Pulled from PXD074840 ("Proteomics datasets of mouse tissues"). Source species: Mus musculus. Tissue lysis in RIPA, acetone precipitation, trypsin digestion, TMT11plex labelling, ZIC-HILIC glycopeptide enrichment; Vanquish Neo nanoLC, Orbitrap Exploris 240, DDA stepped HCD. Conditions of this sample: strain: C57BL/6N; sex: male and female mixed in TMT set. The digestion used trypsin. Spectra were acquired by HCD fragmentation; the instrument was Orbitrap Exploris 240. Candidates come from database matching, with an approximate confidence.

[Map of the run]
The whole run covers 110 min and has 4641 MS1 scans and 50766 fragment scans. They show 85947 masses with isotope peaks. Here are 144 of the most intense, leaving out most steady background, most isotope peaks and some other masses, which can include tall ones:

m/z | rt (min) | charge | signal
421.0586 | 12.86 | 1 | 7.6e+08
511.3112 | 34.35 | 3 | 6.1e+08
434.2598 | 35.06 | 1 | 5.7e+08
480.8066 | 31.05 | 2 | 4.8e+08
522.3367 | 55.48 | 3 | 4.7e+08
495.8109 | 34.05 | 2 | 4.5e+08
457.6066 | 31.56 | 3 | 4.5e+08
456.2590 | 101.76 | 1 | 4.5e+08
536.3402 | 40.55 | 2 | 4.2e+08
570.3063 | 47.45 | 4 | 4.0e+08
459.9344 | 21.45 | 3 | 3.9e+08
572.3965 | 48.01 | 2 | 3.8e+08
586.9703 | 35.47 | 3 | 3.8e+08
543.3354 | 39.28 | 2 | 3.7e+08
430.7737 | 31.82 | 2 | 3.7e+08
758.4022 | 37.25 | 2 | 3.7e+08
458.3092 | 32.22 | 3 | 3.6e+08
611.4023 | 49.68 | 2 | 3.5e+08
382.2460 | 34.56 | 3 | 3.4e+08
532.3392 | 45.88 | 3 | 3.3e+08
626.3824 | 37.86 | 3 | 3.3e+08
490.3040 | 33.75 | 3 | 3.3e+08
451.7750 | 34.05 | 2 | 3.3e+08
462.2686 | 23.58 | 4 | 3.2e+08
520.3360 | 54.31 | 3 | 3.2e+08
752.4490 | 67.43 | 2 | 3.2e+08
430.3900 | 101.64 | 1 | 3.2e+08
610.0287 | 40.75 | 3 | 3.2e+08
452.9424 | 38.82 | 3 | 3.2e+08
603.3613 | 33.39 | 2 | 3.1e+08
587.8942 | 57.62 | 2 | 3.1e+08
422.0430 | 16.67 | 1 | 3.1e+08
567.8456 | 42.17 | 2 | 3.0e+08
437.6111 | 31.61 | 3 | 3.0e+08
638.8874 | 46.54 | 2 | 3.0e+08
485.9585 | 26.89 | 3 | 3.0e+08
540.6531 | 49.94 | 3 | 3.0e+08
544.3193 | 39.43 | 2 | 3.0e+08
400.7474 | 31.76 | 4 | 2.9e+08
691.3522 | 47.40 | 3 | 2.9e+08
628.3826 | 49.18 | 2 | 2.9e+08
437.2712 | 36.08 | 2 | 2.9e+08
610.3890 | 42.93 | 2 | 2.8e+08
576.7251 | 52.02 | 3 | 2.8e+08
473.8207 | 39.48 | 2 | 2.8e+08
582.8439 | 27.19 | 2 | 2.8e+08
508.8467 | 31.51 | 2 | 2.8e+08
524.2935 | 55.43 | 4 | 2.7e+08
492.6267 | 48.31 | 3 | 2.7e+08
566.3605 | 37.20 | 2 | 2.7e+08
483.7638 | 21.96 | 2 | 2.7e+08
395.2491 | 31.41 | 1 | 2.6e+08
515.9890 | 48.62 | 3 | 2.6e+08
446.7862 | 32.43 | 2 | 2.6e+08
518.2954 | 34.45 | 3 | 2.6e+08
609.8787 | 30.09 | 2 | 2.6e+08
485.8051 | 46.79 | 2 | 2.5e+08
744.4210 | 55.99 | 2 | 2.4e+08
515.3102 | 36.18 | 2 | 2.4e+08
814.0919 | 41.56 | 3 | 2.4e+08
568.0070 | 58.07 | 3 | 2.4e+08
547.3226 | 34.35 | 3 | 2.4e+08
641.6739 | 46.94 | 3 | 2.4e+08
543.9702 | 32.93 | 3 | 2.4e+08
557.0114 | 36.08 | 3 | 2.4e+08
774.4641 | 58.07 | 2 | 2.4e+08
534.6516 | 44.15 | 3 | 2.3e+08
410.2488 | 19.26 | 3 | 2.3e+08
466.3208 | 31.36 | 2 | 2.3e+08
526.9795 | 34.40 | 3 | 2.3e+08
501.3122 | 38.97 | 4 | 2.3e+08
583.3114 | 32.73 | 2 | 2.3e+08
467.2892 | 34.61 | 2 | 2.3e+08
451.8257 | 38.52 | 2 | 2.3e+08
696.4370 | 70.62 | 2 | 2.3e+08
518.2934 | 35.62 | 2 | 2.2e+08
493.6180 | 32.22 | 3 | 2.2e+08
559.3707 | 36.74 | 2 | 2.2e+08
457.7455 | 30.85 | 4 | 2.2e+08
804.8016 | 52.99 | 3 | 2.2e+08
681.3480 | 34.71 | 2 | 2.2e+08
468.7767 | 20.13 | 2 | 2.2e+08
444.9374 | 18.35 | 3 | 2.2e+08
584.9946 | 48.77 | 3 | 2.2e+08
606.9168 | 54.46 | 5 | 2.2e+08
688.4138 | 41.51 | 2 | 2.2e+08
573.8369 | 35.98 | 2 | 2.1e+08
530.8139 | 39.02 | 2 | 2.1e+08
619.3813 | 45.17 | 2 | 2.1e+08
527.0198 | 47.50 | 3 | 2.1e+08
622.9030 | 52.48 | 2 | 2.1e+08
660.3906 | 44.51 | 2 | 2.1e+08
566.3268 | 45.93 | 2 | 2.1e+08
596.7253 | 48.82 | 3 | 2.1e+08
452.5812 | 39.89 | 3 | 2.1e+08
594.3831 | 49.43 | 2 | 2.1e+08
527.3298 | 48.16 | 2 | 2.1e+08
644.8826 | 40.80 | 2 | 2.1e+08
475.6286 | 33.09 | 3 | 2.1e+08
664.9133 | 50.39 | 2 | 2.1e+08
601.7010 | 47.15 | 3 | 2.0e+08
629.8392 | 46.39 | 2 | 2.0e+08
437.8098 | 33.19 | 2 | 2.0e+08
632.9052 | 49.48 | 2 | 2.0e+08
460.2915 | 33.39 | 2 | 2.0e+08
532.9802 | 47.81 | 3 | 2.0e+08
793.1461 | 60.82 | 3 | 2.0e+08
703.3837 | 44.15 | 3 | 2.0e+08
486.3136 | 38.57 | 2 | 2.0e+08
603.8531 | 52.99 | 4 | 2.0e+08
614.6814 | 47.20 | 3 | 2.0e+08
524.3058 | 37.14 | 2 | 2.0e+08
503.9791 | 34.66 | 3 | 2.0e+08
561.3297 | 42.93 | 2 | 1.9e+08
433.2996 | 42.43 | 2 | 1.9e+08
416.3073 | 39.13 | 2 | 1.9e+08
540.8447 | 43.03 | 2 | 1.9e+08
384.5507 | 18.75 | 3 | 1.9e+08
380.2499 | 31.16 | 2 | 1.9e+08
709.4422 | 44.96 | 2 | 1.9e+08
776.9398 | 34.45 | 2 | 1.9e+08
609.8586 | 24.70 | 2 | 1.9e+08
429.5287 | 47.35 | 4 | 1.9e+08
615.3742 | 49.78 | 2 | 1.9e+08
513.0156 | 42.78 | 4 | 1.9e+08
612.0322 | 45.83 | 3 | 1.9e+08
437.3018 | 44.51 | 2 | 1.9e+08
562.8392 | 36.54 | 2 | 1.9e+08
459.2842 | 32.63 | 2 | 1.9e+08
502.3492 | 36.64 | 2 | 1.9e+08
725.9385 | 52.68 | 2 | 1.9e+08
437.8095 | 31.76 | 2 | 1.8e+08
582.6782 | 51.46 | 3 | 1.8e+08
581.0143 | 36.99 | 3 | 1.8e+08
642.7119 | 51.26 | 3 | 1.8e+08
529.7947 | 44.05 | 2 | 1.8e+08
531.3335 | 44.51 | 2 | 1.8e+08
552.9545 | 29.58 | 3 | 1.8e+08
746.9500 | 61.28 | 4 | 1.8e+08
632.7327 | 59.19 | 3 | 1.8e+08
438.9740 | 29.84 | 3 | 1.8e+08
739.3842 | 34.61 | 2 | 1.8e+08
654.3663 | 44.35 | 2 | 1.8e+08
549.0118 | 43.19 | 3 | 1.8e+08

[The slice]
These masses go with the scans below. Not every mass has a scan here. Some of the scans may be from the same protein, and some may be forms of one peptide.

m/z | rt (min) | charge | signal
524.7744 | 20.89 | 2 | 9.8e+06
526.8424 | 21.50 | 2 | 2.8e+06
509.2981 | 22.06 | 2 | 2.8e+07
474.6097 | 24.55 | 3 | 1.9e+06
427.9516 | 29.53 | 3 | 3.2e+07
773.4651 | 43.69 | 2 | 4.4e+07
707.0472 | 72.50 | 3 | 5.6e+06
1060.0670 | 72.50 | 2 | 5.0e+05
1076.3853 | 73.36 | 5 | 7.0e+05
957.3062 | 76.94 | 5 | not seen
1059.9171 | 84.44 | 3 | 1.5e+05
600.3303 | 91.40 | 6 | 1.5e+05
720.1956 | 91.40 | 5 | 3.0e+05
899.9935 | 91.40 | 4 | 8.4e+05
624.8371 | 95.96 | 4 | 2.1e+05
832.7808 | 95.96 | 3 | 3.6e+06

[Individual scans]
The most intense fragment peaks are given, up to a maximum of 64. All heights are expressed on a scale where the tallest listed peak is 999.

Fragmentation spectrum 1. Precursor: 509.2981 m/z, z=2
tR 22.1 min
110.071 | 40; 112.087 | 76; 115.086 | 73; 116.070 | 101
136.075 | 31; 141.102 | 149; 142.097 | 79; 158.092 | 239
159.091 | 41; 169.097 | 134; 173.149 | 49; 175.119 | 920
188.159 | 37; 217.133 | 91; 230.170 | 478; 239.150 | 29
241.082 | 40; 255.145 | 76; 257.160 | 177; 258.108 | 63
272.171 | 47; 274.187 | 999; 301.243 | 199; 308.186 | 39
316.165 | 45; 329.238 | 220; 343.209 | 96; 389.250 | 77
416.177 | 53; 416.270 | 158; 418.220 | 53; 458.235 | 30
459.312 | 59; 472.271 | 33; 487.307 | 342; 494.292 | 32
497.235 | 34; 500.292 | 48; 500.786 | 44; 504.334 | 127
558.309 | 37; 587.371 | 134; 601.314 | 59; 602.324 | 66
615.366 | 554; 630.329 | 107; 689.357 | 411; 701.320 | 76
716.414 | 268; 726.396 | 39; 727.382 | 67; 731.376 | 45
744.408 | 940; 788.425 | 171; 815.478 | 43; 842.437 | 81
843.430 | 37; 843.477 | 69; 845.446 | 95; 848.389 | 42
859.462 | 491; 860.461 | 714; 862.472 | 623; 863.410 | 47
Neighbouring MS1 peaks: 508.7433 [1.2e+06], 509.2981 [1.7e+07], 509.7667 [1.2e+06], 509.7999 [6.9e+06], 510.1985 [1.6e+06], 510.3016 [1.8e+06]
Matched peaks:
175.119,y_1 +R
274.187,y_2 +V
602.324,y_5 +AQE
689.357,y_6 +S
329.238,b_1 +(+229.16)-V
416.270,b_2 +S
487.307,b_3 +A
615.366,b_4 +Q
744.408,b_5 +E
843.477,b_6 +V
158.092,y_1-NH3
257.160,y_2-NH3
726.396,b_5-H2O
727.382,b_5-NH3
301.243,a_1
459.312,a_3
587.371,a_4
716.414,a_5
815.478,a_6
500.292,parent-H2O++
500.786,parent-NH3++
258.108,internal QE
416.177,internal SAQE
112.087,immonium R-NH3
230.170,intact tag
Assignment: (+229.16)-VSAQEVR, 99%
Protein: Ezrin (Ezr, P26040)

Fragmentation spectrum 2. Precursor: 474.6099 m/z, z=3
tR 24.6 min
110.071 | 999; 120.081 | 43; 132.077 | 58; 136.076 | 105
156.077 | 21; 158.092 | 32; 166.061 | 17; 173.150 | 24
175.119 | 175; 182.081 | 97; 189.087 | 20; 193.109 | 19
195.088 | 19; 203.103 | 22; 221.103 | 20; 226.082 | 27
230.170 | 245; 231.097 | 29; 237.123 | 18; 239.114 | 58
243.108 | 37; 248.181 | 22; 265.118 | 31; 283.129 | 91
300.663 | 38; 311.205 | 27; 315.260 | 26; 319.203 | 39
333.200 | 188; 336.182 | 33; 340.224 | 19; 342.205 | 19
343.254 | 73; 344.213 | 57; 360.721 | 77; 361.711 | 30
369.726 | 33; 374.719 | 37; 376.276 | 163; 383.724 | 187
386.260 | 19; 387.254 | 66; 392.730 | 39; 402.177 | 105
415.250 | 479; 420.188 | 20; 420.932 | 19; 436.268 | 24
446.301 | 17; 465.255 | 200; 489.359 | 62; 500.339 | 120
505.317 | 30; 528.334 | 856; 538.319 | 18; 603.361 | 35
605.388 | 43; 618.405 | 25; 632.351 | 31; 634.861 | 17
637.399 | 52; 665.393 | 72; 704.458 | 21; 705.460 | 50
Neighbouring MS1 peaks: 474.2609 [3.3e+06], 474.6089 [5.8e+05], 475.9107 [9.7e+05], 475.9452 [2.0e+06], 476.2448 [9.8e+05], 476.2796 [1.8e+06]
Matched peaks:
376.276,y_1 +K(+229.16)
637.399,y_3 +FN
319.203,y_3++
383.724,y_4++ +E
344.213,b_1 +(+229.16)-N
415.250,b_2 +A
374.719,y_4-H2O++
387.254,a_2
120.081,immonium F
230.170,intact tag
Assignment: (+229.16)-NAQIEFNK(+229.16), 85% or (+229.16)-NAIQEFNK(+229.16), 5%
Protein: Cilia- and flagella-associated protein 53 (Cfap53, Q9D439)

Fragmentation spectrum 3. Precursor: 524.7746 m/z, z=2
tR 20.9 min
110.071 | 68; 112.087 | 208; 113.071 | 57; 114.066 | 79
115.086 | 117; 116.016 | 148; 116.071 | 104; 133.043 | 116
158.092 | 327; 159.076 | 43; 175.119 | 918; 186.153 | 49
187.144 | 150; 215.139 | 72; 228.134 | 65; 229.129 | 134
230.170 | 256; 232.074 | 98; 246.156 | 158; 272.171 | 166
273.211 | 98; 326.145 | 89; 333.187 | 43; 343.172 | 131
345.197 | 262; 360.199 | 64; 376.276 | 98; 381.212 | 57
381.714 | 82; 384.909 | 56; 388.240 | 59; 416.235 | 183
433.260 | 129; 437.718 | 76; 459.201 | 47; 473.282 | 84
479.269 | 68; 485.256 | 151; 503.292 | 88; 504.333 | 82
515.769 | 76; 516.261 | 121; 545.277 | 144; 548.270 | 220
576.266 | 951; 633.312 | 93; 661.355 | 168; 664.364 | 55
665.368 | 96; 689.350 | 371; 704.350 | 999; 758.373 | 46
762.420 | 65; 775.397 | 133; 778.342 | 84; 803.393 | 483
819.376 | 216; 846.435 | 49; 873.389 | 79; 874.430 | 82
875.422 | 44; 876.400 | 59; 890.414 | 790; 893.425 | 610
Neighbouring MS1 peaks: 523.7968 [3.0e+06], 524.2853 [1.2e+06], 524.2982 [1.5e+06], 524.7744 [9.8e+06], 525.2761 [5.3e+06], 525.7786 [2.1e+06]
Matched peaks:
175.119,y_1 +R
246.156,y_2 +A
360.199,y_3 +N
473.282,y_4 +L
633.312,y_5 +C(+57.02)
704.350,y_6 +A
345.197,b_1 +(+229.16)-D
416.235,b_2 +A
576.266,b_3 +C(+57.02)
689.350,b_4 +L
803.393,b_5 +N
874.430,b_6 +A
158.092,y_1-NH3
229.129,y_2-NH3
343.172,y_3-NH3
388.240,a_2
548.270,a_3
661.355,a_4
775.397,a_5
846.435,a_6
515.769,parent-H2O++
516.261,parent-NH3++
228.134,internal LN
232.074,internal AC(+57.02)
459.201,internal AC(+57.02)LN
112.087,immonium R-NH3
133.043,immonium C(cam)
230.170,intact tag
Assignment: (+229.16)-DAC(+57.02)LNAR, 99%
Protein: Sarcoplasmic/endoplasmic reticulum calcium ATPase 2 (Atp2a2, O55143)

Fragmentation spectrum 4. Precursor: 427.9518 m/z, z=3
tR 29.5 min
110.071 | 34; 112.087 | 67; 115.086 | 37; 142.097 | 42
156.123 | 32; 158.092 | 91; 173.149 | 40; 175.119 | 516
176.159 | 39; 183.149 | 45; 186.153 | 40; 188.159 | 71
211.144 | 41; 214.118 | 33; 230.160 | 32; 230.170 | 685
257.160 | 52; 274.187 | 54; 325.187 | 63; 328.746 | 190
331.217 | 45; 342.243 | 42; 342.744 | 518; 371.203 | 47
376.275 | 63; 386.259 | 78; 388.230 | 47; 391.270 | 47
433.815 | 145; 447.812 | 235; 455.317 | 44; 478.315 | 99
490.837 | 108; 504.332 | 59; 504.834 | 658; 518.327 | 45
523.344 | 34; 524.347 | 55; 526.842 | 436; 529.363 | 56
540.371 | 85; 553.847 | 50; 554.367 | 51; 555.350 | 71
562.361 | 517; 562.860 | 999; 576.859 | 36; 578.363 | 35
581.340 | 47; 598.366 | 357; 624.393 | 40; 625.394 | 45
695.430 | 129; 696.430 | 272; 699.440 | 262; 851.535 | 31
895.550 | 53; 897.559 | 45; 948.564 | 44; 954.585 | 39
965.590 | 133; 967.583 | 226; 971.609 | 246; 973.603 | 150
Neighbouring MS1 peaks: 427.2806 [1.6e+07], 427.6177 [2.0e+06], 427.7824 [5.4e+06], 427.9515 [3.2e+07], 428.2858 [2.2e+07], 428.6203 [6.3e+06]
Matched peaks:
175.119,y_1 +R
274.187,y_2 +V
388.230,y_3 +N
598.366,y_5 +PI
478.315,y_6++ +K(+229.16)
342.744,b_2++ +(+229.16)-PK(+229.16)
391.270,b_3++ +P
447.812,b_4++ +I
504.834,b_5++ +N
554.367,b_6++ +V
158.092,y_1-NH3
257.160,y_2-NH3
371.203,y_3-NH3
581.340,y_5-NH3
325.187,internal PIN
112.087,immonium R-NH3
230.170,intact tag
Assignment: (+229.16)-PK(+229.16)PINVR, 99%
Protein: Ezrin (Ezr, P26040) (or a close relative)

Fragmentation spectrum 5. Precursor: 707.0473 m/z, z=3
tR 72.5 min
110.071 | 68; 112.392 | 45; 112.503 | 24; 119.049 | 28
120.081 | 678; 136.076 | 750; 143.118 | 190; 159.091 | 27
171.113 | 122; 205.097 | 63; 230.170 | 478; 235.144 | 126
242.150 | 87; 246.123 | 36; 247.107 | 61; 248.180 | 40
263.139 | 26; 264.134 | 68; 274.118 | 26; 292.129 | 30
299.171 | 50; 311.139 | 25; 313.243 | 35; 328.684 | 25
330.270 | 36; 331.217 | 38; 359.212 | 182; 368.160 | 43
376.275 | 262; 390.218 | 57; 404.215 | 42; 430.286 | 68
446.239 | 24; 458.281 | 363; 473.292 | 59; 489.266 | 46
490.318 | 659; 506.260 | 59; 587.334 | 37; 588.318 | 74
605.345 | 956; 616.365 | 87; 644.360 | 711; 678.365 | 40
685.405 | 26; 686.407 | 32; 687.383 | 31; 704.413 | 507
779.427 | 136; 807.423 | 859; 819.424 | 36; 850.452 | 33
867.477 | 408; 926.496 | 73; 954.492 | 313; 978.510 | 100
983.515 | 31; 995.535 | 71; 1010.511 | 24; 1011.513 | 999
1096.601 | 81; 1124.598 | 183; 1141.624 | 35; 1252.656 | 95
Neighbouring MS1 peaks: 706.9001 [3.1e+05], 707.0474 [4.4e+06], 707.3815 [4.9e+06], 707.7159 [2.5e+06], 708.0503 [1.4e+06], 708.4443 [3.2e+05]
Matched peaks:
376.275,y_1 +K(+229.16)
490.318,y_2 +N
605.345,y_3 +D
704.413,y_4 +V
867.477,y_5 +Y
995.535,y_6 +Q
359.212,b_1 +(+229.16)-E
458.281,b_2 +V
644.360,b_3 +W
807.423,b_4 +Y
954.492,b_5 +F
1011.513,b_6 +G
1124.598,b_7 +L
1252.656,b_8 +Q
473.292,y_2-NH3
587.334,y_3-H2O
588.318,y_3-NH3
686.407,y_4-H2O
687.383,y_4-NH3
850.452,y_5-NH3
978.510,y_6-NH3
489.266,y_6-H2O++
331.217,a_1
430.286,a_2
616.365,a_3
779.427,a_4
926.496,a_5
983.515,a_6
1096.601,a_7
143.118,internal GL-CO
171.113,internal GL
205.097,internal FG
235.144,internal YV-CO
242.150,internal LQ
263.139,internal YV
264.134,internal QY-CO
292.129,internal QY
299.171,internal GLQ
311.139,internal YF
368.160,internal YFG
446.239,internal FGLQ
120.081,immonium F
136.076,immonium Y
159.091,immonium W
230.170,intact tag
Assignment: (+229.16)-EVWYFGLQYVDNK(+229.16), 99%
Protein: Ezrin (Ezr, P26040)

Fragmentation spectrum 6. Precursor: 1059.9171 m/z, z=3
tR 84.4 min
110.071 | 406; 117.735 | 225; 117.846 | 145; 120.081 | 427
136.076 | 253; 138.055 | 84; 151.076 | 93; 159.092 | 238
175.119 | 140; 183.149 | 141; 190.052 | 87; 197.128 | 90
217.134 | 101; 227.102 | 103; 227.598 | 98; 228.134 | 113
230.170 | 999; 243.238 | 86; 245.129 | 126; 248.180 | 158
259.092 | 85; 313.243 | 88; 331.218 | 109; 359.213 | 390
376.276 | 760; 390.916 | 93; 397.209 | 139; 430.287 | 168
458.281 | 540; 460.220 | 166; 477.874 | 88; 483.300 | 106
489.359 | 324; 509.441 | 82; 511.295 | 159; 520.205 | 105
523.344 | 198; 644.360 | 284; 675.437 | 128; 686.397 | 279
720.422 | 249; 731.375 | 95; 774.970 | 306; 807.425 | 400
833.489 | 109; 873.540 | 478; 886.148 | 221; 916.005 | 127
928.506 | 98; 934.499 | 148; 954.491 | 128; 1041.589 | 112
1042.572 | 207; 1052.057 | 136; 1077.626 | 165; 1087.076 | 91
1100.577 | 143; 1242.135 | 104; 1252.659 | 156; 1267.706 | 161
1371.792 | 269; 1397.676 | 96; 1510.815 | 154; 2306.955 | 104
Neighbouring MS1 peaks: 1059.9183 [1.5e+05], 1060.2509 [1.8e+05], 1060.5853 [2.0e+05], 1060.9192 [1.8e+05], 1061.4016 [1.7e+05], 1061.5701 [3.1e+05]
Relative to scan 5, the neutral mass is about 1058.61 Da heavier. Shared peaks include scan 5's b_1, b_2, b_3, b_4, b_5, b_8 and y_1.
Matched peaks:
376.276,y_1 +K(+229.16)
489.359,y_2 +L
675.437,y_3 +W
873.540,y_5 +PT
1077.626,y_7 +GF
774.970,y_9++ +NK(+229.16)
1267.706,y_17++
359.213,b_1 +(+229.16)-E
458.281,b_2 +V
644.360,b_3 +W
807.425,b_4 +Y
954.491,b_5 +F
1252.659,b_8 +GLQ
331.218,a_1
430.287,a_2
217.134,internal FP-CO
245.129,internal FP
120.081,immonium F
136.076,immonium Y
159.092,immonium W
230.170,intact tag
Assignment: (+229.16)-EVWYFGLQYVDNK(+229.16)GFPTWLK(+229.16), 99%
Protein: Ezrin (Ezr, P26040)

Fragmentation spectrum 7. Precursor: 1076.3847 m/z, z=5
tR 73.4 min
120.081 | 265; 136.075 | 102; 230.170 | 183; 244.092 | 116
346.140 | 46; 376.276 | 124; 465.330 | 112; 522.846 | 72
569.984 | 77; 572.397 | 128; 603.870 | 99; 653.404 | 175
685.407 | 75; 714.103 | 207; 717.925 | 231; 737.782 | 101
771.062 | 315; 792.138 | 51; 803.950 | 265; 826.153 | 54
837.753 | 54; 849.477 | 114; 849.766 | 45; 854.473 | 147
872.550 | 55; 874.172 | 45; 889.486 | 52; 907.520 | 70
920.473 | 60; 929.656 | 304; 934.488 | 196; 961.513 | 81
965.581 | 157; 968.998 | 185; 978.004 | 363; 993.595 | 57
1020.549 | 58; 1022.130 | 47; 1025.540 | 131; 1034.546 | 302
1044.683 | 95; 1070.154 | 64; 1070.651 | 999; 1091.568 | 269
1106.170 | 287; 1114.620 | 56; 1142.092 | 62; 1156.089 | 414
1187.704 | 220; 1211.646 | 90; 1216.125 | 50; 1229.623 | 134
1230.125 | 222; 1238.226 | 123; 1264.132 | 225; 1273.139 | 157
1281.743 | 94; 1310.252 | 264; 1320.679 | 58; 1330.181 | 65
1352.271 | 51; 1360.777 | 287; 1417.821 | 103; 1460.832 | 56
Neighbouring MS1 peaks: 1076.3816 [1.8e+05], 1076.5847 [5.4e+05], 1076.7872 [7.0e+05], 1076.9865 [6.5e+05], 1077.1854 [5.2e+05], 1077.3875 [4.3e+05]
Matched peaks:
376.276,y_1 +K(+229.16)
572.397,y_3 +PV
929.656,y_4 +K(+229.16)
465.330,y_4++
1044.683,y_5 +D
522.846,y_5++
872.550,y_9++
965.581,y_11++ +GE
1022.130,y_12++ +I
1070.651,y_13++ +P
714.103,y_13+++
1106.170,y_14++ +A
737.782,y_14+++
1187.704,y_15++ +Y
792.138,y_15+++
1238.226,y_16++ +T
1281.743,y_17++ +S
1310.252,y_18++ +G
1360.777,y_19++ +T
907.520,y_19+++
1460.832,y_21++ +SI
849.477,b_5
603.870,b_6++ +K(+229.16)
653.404,b_7++ +V
717.925,b_8++ +E
803.950,b_10++ +GD
854.473,b_11++ +T
934.488,b_12++ +C(+57.02)
978.004,b_13++ +S
1034.546,b_14++ +L
1091.568,b_15++ +N
1156.089,b_16++ +E
1229.623,b_17++ +F
1273.139,b_18++ +S
1352.271,y_19-NH3++
1417.821,b_8-NH3
968.998,b_13-H2O++
1025.540,b_14-H2O++
1264.132,b_18-H2O++
1320.679,b_19-H2O++
244.092,internal NE
120.081,immonium F
136.075,immonium Y
230.170,intact tag
1230.125,b_17++ iso1
Assignment: (+229.16)-MFILDK(+229.16)VEGDTC(+57.02)SLNEFSITGSTYAPIGEVQK(+229.16)DDK(+229.16)PVK(+229.16), 99%
Protein: Sarcoplasmic/endoplasmic reticulum calcium ATPase 2 (Atp2a2, O55143)

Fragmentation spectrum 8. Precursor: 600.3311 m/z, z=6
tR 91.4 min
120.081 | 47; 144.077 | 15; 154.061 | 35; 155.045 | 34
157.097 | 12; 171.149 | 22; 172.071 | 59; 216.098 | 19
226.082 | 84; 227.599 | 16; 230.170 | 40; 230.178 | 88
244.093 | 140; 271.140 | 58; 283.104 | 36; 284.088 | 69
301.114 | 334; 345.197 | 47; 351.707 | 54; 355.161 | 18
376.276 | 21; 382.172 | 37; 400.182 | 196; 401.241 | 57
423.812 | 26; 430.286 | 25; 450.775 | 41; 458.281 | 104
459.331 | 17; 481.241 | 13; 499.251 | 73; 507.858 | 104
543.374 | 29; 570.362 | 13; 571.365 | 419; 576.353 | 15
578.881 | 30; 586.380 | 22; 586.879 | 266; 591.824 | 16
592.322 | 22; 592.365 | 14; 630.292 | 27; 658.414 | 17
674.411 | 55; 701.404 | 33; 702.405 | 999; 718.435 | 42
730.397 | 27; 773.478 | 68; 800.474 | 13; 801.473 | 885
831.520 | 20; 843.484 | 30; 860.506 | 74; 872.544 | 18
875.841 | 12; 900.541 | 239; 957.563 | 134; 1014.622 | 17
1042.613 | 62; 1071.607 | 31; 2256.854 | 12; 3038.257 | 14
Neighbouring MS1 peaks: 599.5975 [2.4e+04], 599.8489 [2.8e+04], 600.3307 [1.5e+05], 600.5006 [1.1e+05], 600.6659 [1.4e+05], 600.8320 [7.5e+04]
Matched peaks:
376.276,y_1 +K(+229.16)
423.812,y_3++ +LK(+229.16)
459.331,y_4++ +A
507.858,y_5++ +P
543.374,y_6++ +A
571.365,b_3 +(+229.16)-IVE
718.435,b_4 +F
831.520,b_5 +L
1071.607,y_17-H2O++
120.081,immonium F
230.170,intact tag
Assignment: (+229.16)-IVEFLQSFDEITAMTGDGVNDAPALK(+229.16)K(+229.16), 90%
Protein: Sarcoplasmic/endoplasmic reticulum calcium ATPase 2 (Atp2a2, O55143)

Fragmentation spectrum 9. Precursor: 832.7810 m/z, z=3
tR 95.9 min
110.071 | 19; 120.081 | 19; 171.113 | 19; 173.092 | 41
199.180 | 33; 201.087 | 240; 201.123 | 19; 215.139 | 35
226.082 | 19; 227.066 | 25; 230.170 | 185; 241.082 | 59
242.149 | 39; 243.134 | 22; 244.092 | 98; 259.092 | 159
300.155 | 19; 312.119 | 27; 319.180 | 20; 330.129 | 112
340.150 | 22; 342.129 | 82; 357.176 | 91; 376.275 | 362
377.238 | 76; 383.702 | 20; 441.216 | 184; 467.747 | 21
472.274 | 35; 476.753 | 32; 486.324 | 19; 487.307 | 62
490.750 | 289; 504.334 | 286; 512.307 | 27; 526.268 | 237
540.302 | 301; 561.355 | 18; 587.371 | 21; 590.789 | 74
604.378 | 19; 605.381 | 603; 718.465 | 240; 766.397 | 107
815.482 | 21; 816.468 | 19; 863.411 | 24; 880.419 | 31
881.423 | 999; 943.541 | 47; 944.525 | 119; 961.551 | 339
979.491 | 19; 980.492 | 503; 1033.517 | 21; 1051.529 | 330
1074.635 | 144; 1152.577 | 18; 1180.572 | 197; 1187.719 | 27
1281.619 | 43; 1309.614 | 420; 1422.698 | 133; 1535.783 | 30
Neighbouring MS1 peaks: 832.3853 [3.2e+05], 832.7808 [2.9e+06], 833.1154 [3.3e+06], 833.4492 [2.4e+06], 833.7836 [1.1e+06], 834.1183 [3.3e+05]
Matched peaks:
376.275,y_1 +K(+229.16)
504.334,y_2 +Q
605.381,y_3 +T
718.465,y_4 +I
961.551,y_6 +QD
1074.635,y_7 +I
1187.719,y_8 +L
377.238,b_1 +(+229.16)-F
540.302,b_2 +Y
766.397,b_4 +PE
881.423,b_5 +D
980.492,b_6 +V
1051.529,b_7 +A
1180.572,b_8 +E
1309.614,b_9 +E
1422.698,b_10 +L
1535.783,b_11 +I
486.324,y_2-H2O
487.307,y_2-NH3
587.371,y_3-H2O
815.482,y_5-H2O
816.468,y_5-NH3
943.541,y_6-H2O
944.525,y_6-NH3
472.274,y_6-H2O++
863.411,b_5-H2O
1033.517,b_7-H2O
512.307,a_2
1152.577,a_8
1281.619,a_9
171.113,internal VA
173.092,internal AE-CO
201.087,internal AE
215.139,internal IT
241.082,internal EE-H2O
242.149,internal IQ
243.134,internal EL
244.092,internal QD
259.092,internal EE
300.155,internal VAE
312.119,internal AEE-H2O
330.129,internal AEE
342.129,internal PED
357.176,internal IQD
120.081,immonium F
230.170,intact tag
Assignment: (+229.16)-FYPEDVAEELIQDITQK(+229.16), 99%
Protein: Ezrin (Ezr, P26040)

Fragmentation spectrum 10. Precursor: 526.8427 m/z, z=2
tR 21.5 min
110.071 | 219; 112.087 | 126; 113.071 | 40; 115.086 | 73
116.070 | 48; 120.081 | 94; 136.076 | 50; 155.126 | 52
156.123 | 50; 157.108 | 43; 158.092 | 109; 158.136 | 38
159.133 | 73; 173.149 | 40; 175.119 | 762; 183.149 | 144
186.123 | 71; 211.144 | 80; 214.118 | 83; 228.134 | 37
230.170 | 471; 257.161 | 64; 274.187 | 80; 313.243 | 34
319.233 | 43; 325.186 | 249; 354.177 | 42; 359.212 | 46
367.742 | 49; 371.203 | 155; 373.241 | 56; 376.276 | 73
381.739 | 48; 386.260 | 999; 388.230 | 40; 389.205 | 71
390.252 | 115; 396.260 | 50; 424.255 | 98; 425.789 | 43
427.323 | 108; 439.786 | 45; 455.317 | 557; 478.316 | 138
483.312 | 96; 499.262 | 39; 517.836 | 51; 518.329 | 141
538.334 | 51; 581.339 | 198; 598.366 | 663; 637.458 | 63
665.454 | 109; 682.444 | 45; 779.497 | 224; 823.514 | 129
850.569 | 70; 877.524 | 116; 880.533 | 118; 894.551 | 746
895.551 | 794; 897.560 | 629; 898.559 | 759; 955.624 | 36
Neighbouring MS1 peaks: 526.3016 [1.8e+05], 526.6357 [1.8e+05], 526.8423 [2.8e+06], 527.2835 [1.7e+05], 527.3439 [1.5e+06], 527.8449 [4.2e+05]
Compared with scan 4, this peptide measures about 229.16 Da lighter. Recurring here: that scan's y_1, y_2, y_3, y_5 and y_6++. Moved by the same mass, divided by the ion's charge: that scan's b_5++ to 390.252, b_6++ to 439.786.
Matched peaks:
175.119,y_1 +R
274.187,y_2 +V
388.230,y_3 +N
598.366,y_5 +PI
955.624,y_6 +K(+229.16)
478.316,y_6++
455.317,b_2 +PK(+229.16)
665.454,b_4 +PI
779.497,b_5 +N
390.252,b_5++
439.786,b_6++ +V
157.108,y_1-H2O
158.092,y_1-NH3
257.161,y_2-NH3
371.203,y_3-NH3
581.339,y_5-NH3
381.739,b_5-NH3++
427.323,a_2
637.458,a_4
517.836,parent-H2O++
518.329,parent-NH3++
325.186,internal PIN
424.255,internal PINV
682.444,internal K(+229.16)PIN
112.087,immonium R-NH3
230.170,intact tag
Assignment: PK(+229.16)PINVR, 95%
Protein: Ezrin (Ezr, P26040) (or a close relative)

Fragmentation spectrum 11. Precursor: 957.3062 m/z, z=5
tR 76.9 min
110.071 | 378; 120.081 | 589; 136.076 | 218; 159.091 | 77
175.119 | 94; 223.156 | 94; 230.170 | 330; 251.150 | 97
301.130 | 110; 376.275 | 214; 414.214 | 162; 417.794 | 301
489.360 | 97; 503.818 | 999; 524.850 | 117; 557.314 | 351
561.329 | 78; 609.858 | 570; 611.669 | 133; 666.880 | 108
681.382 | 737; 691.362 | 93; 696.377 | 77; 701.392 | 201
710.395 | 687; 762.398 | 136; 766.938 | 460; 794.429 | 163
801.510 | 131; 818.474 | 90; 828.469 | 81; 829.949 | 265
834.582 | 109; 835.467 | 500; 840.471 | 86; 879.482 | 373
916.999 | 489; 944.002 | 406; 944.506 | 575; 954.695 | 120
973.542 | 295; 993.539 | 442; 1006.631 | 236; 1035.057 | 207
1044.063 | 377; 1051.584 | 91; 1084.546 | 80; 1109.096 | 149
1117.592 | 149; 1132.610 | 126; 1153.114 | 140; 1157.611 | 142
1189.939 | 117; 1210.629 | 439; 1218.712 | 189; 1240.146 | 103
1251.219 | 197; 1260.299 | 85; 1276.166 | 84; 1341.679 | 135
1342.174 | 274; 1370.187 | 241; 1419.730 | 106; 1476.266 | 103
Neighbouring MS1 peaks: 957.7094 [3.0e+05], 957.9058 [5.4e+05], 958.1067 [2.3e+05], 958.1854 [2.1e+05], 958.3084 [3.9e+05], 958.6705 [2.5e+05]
Matched peaks:
376.275,y_1 +K(+229.16)
834.582,y_3 +K(+229.16)T
417.794,y_3++
1006.631,y_5 +GD
503.818,y_5++
691.362,b_4
762.398,b_5 +A
681.382,b_9++
794.429,b_11++ +PE
829.949,b_12++ +A
879.482,b_13++ +V
944.002,b_14++ +E
993.539,b_15++ +V
1044.063,b_16++ +T
1117.592,b_17++ +F
1153.114,b_18++ +A
1210.629,b_19++ +D
1341.679,b_21++ +FD
1370.187,b_22++ +G
1419.730,b_23++ +V
1476.266,b_24++ +L
1084.546,b_26+++ +YH
701.392,y_9-NH3++
1035.057,b_16-H2O++
223.156,internal HI-CO
251.150,internal HI
301.130,internal YH
414.214,internal LYH
110.071,immonium H
120.081,immonium F
136.076,immonium Y
230.170,intact tag
944.506,b_14++ iso1
1342.174,b_21++ iso1
Assignment: (+229.16)-FENAAAGNK(+229.16)PEAVEVTFADFDGVLYHISNPNGDK(+229.16)TK(+229.16), 99%
Protein: Actin-related protein 2/3 complex subunit 2 (Arpc2, Q9CVB6)

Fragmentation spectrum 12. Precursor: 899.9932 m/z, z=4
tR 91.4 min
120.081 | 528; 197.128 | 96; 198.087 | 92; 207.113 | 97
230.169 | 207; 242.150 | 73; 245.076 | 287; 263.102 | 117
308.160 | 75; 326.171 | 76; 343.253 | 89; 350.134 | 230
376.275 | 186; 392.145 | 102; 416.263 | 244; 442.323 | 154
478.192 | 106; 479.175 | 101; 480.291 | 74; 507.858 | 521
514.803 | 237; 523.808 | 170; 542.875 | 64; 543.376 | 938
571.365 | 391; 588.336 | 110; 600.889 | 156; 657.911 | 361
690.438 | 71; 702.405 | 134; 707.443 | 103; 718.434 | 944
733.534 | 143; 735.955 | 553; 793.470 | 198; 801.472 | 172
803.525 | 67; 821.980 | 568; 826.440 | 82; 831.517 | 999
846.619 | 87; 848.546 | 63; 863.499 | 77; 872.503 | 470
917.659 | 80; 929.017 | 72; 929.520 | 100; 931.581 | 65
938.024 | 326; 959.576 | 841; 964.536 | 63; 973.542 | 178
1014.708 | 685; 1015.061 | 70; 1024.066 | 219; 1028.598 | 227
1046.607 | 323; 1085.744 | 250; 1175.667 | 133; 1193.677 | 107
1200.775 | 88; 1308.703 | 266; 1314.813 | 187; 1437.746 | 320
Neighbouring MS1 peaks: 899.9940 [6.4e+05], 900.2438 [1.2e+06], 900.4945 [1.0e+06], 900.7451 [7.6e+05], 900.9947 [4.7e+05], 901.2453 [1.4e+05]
The same neutral mass as scan 8, at another charge and at about the same time. The peaks in common include that scan's b_3, b_4, b_5, y_1, y_5++ and y_6++.
Matched peaks:
376.275,y_1 +K(+229.16)
733.534,y_2 +K(+229.16)
846.619,y_3 +L
917.659,y_4 +A
1014.708,y_5 +P
507.858,y_5++
1085.744,y_6 +A
543.376,y_6++
1200.775,y_7 +D
600.889,y_7++
1314.813,y_8 +N
657.911,y_8++
707.443,y_9++ +V
735.955,y_10++ +G
793.470,y_11++ +D
821.980,y_12++ +G
872.503,y_13++ +T
938.024,y_14++ +M
973.542,y_15++ +A
1024.066,y_16++ +T
343.253,b_1 +(+229.16)-I
442.323,b_2 +V
571.365,b_3 +E
718.434,b_4 +F
831.517,b_5 +L
959.576,b_6 +Q
1046.607,b_7 +S
1193.677,b_8 +F
1308.703,b_9 +D
1437.746,b_10 +E
863.499,y_13-H2O++
929.017,y_14-H2O++
964.536,y_15-H2O++
1015.061,y_16-H2O++
1028.598,b_7-H2O
1175.667,b_8-H2O
690.438,a_4
803.525,a_5
931.581,a_6
242.150,internal LQ
245.076,internal DE
263.102,internal FD
350.134,internal SFD
392.145,internal FDE
478.192,internal QSFD
479.175,internal SFDE
120.081,immonium F
230.169,intact tag
929.520,y_14-H2O++ iso1
Assignment: (+229.16)-IVEFLQSFDEITAMTGDGVNDAPALK(+229.16)K(+229.16), 99%
Protein: Sarcoplasmic/endoplasmic reticulum calcium ATPase 2 (Atp2a2, O55143)

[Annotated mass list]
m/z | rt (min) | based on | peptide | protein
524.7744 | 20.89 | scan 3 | (+229.16)-DAC(+57.02)LNAR | Atp2a2
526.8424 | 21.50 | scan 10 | PK(+229.16)PINVR | Ezr (or a close relative)
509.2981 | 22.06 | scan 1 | (+229.16)-VSAQEVR | Ezr
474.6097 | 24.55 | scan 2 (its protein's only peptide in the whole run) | (+229.16)-NAQIEFNK(+229.16) | Cfap53 (rests on one peptide)
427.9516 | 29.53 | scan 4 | (+229.16)-PK(+229.16)PINVR | Ezr (or a close relative)
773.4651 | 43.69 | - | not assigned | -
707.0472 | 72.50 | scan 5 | (+229.16)-EVWYFGLQYVDNK(+229.16) | Ezr
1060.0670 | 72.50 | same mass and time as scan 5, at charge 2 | (+229.16)-EVWYFGLQYVDNK(+229.16) | Ezr
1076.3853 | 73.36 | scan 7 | (+229.16)-MFILDK(+229.16)VEGDTC(+57.02)SLNEFSITGSTYAPIGEVQK(+229.16)DDK(+229.16)PVK(+229.16) | Atp2a2
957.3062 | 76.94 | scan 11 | (+229.16)-FENAAAGNK(+229.16)PEAVEVTFADFDGVLYHISNPNGDK(+229.16)TK(+229.16) | Arpc2
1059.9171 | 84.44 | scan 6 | (+229.16)-EVWYFGLQYVDNK(+229.16)GFPTWLK(+229.16) | Ezr
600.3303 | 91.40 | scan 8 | (+229.16)-IVEFLQSFDEITAMTGDGVNDAPALK(+229.16)K(+229.16) | Atp2a2
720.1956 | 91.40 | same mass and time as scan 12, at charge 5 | (+229.16)-IVEFLQSFDEITAMTGDGVNDAPALK(+229.16)K(+229.16) | Atp2a2
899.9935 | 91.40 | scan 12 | (+229.16)-IVEFLQSFDEITAMTGDGVNDAPALK(+229.16)K(+229.16) | Atp2a2
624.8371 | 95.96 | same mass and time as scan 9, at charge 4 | (+229.16)-FYPEDVAEELIQDITQK(+229.16) | Ezr
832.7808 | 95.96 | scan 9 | (+229.16)-FYPEDVAEELIQDITQK(+229.16) | Ezr

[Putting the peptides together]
- Scans 1, 4, 5, 6, 9 and 10: 5 peptides of Ezrin (Ezr, P26040). These scans cover residues 2-8, 41-60, 65-71 and 84-100 of its 586 residues. 1 of the peptides could also come from a close relative.
- Scans 3, 7, 8 and 12: 3 peptides of Sarcoplasmic/endoplasmic reticulum calcium ATPase 2 (Atp2a2, O55143). These scans cover residues 366-403, 667-673 and 686-712 of its 1044 residues.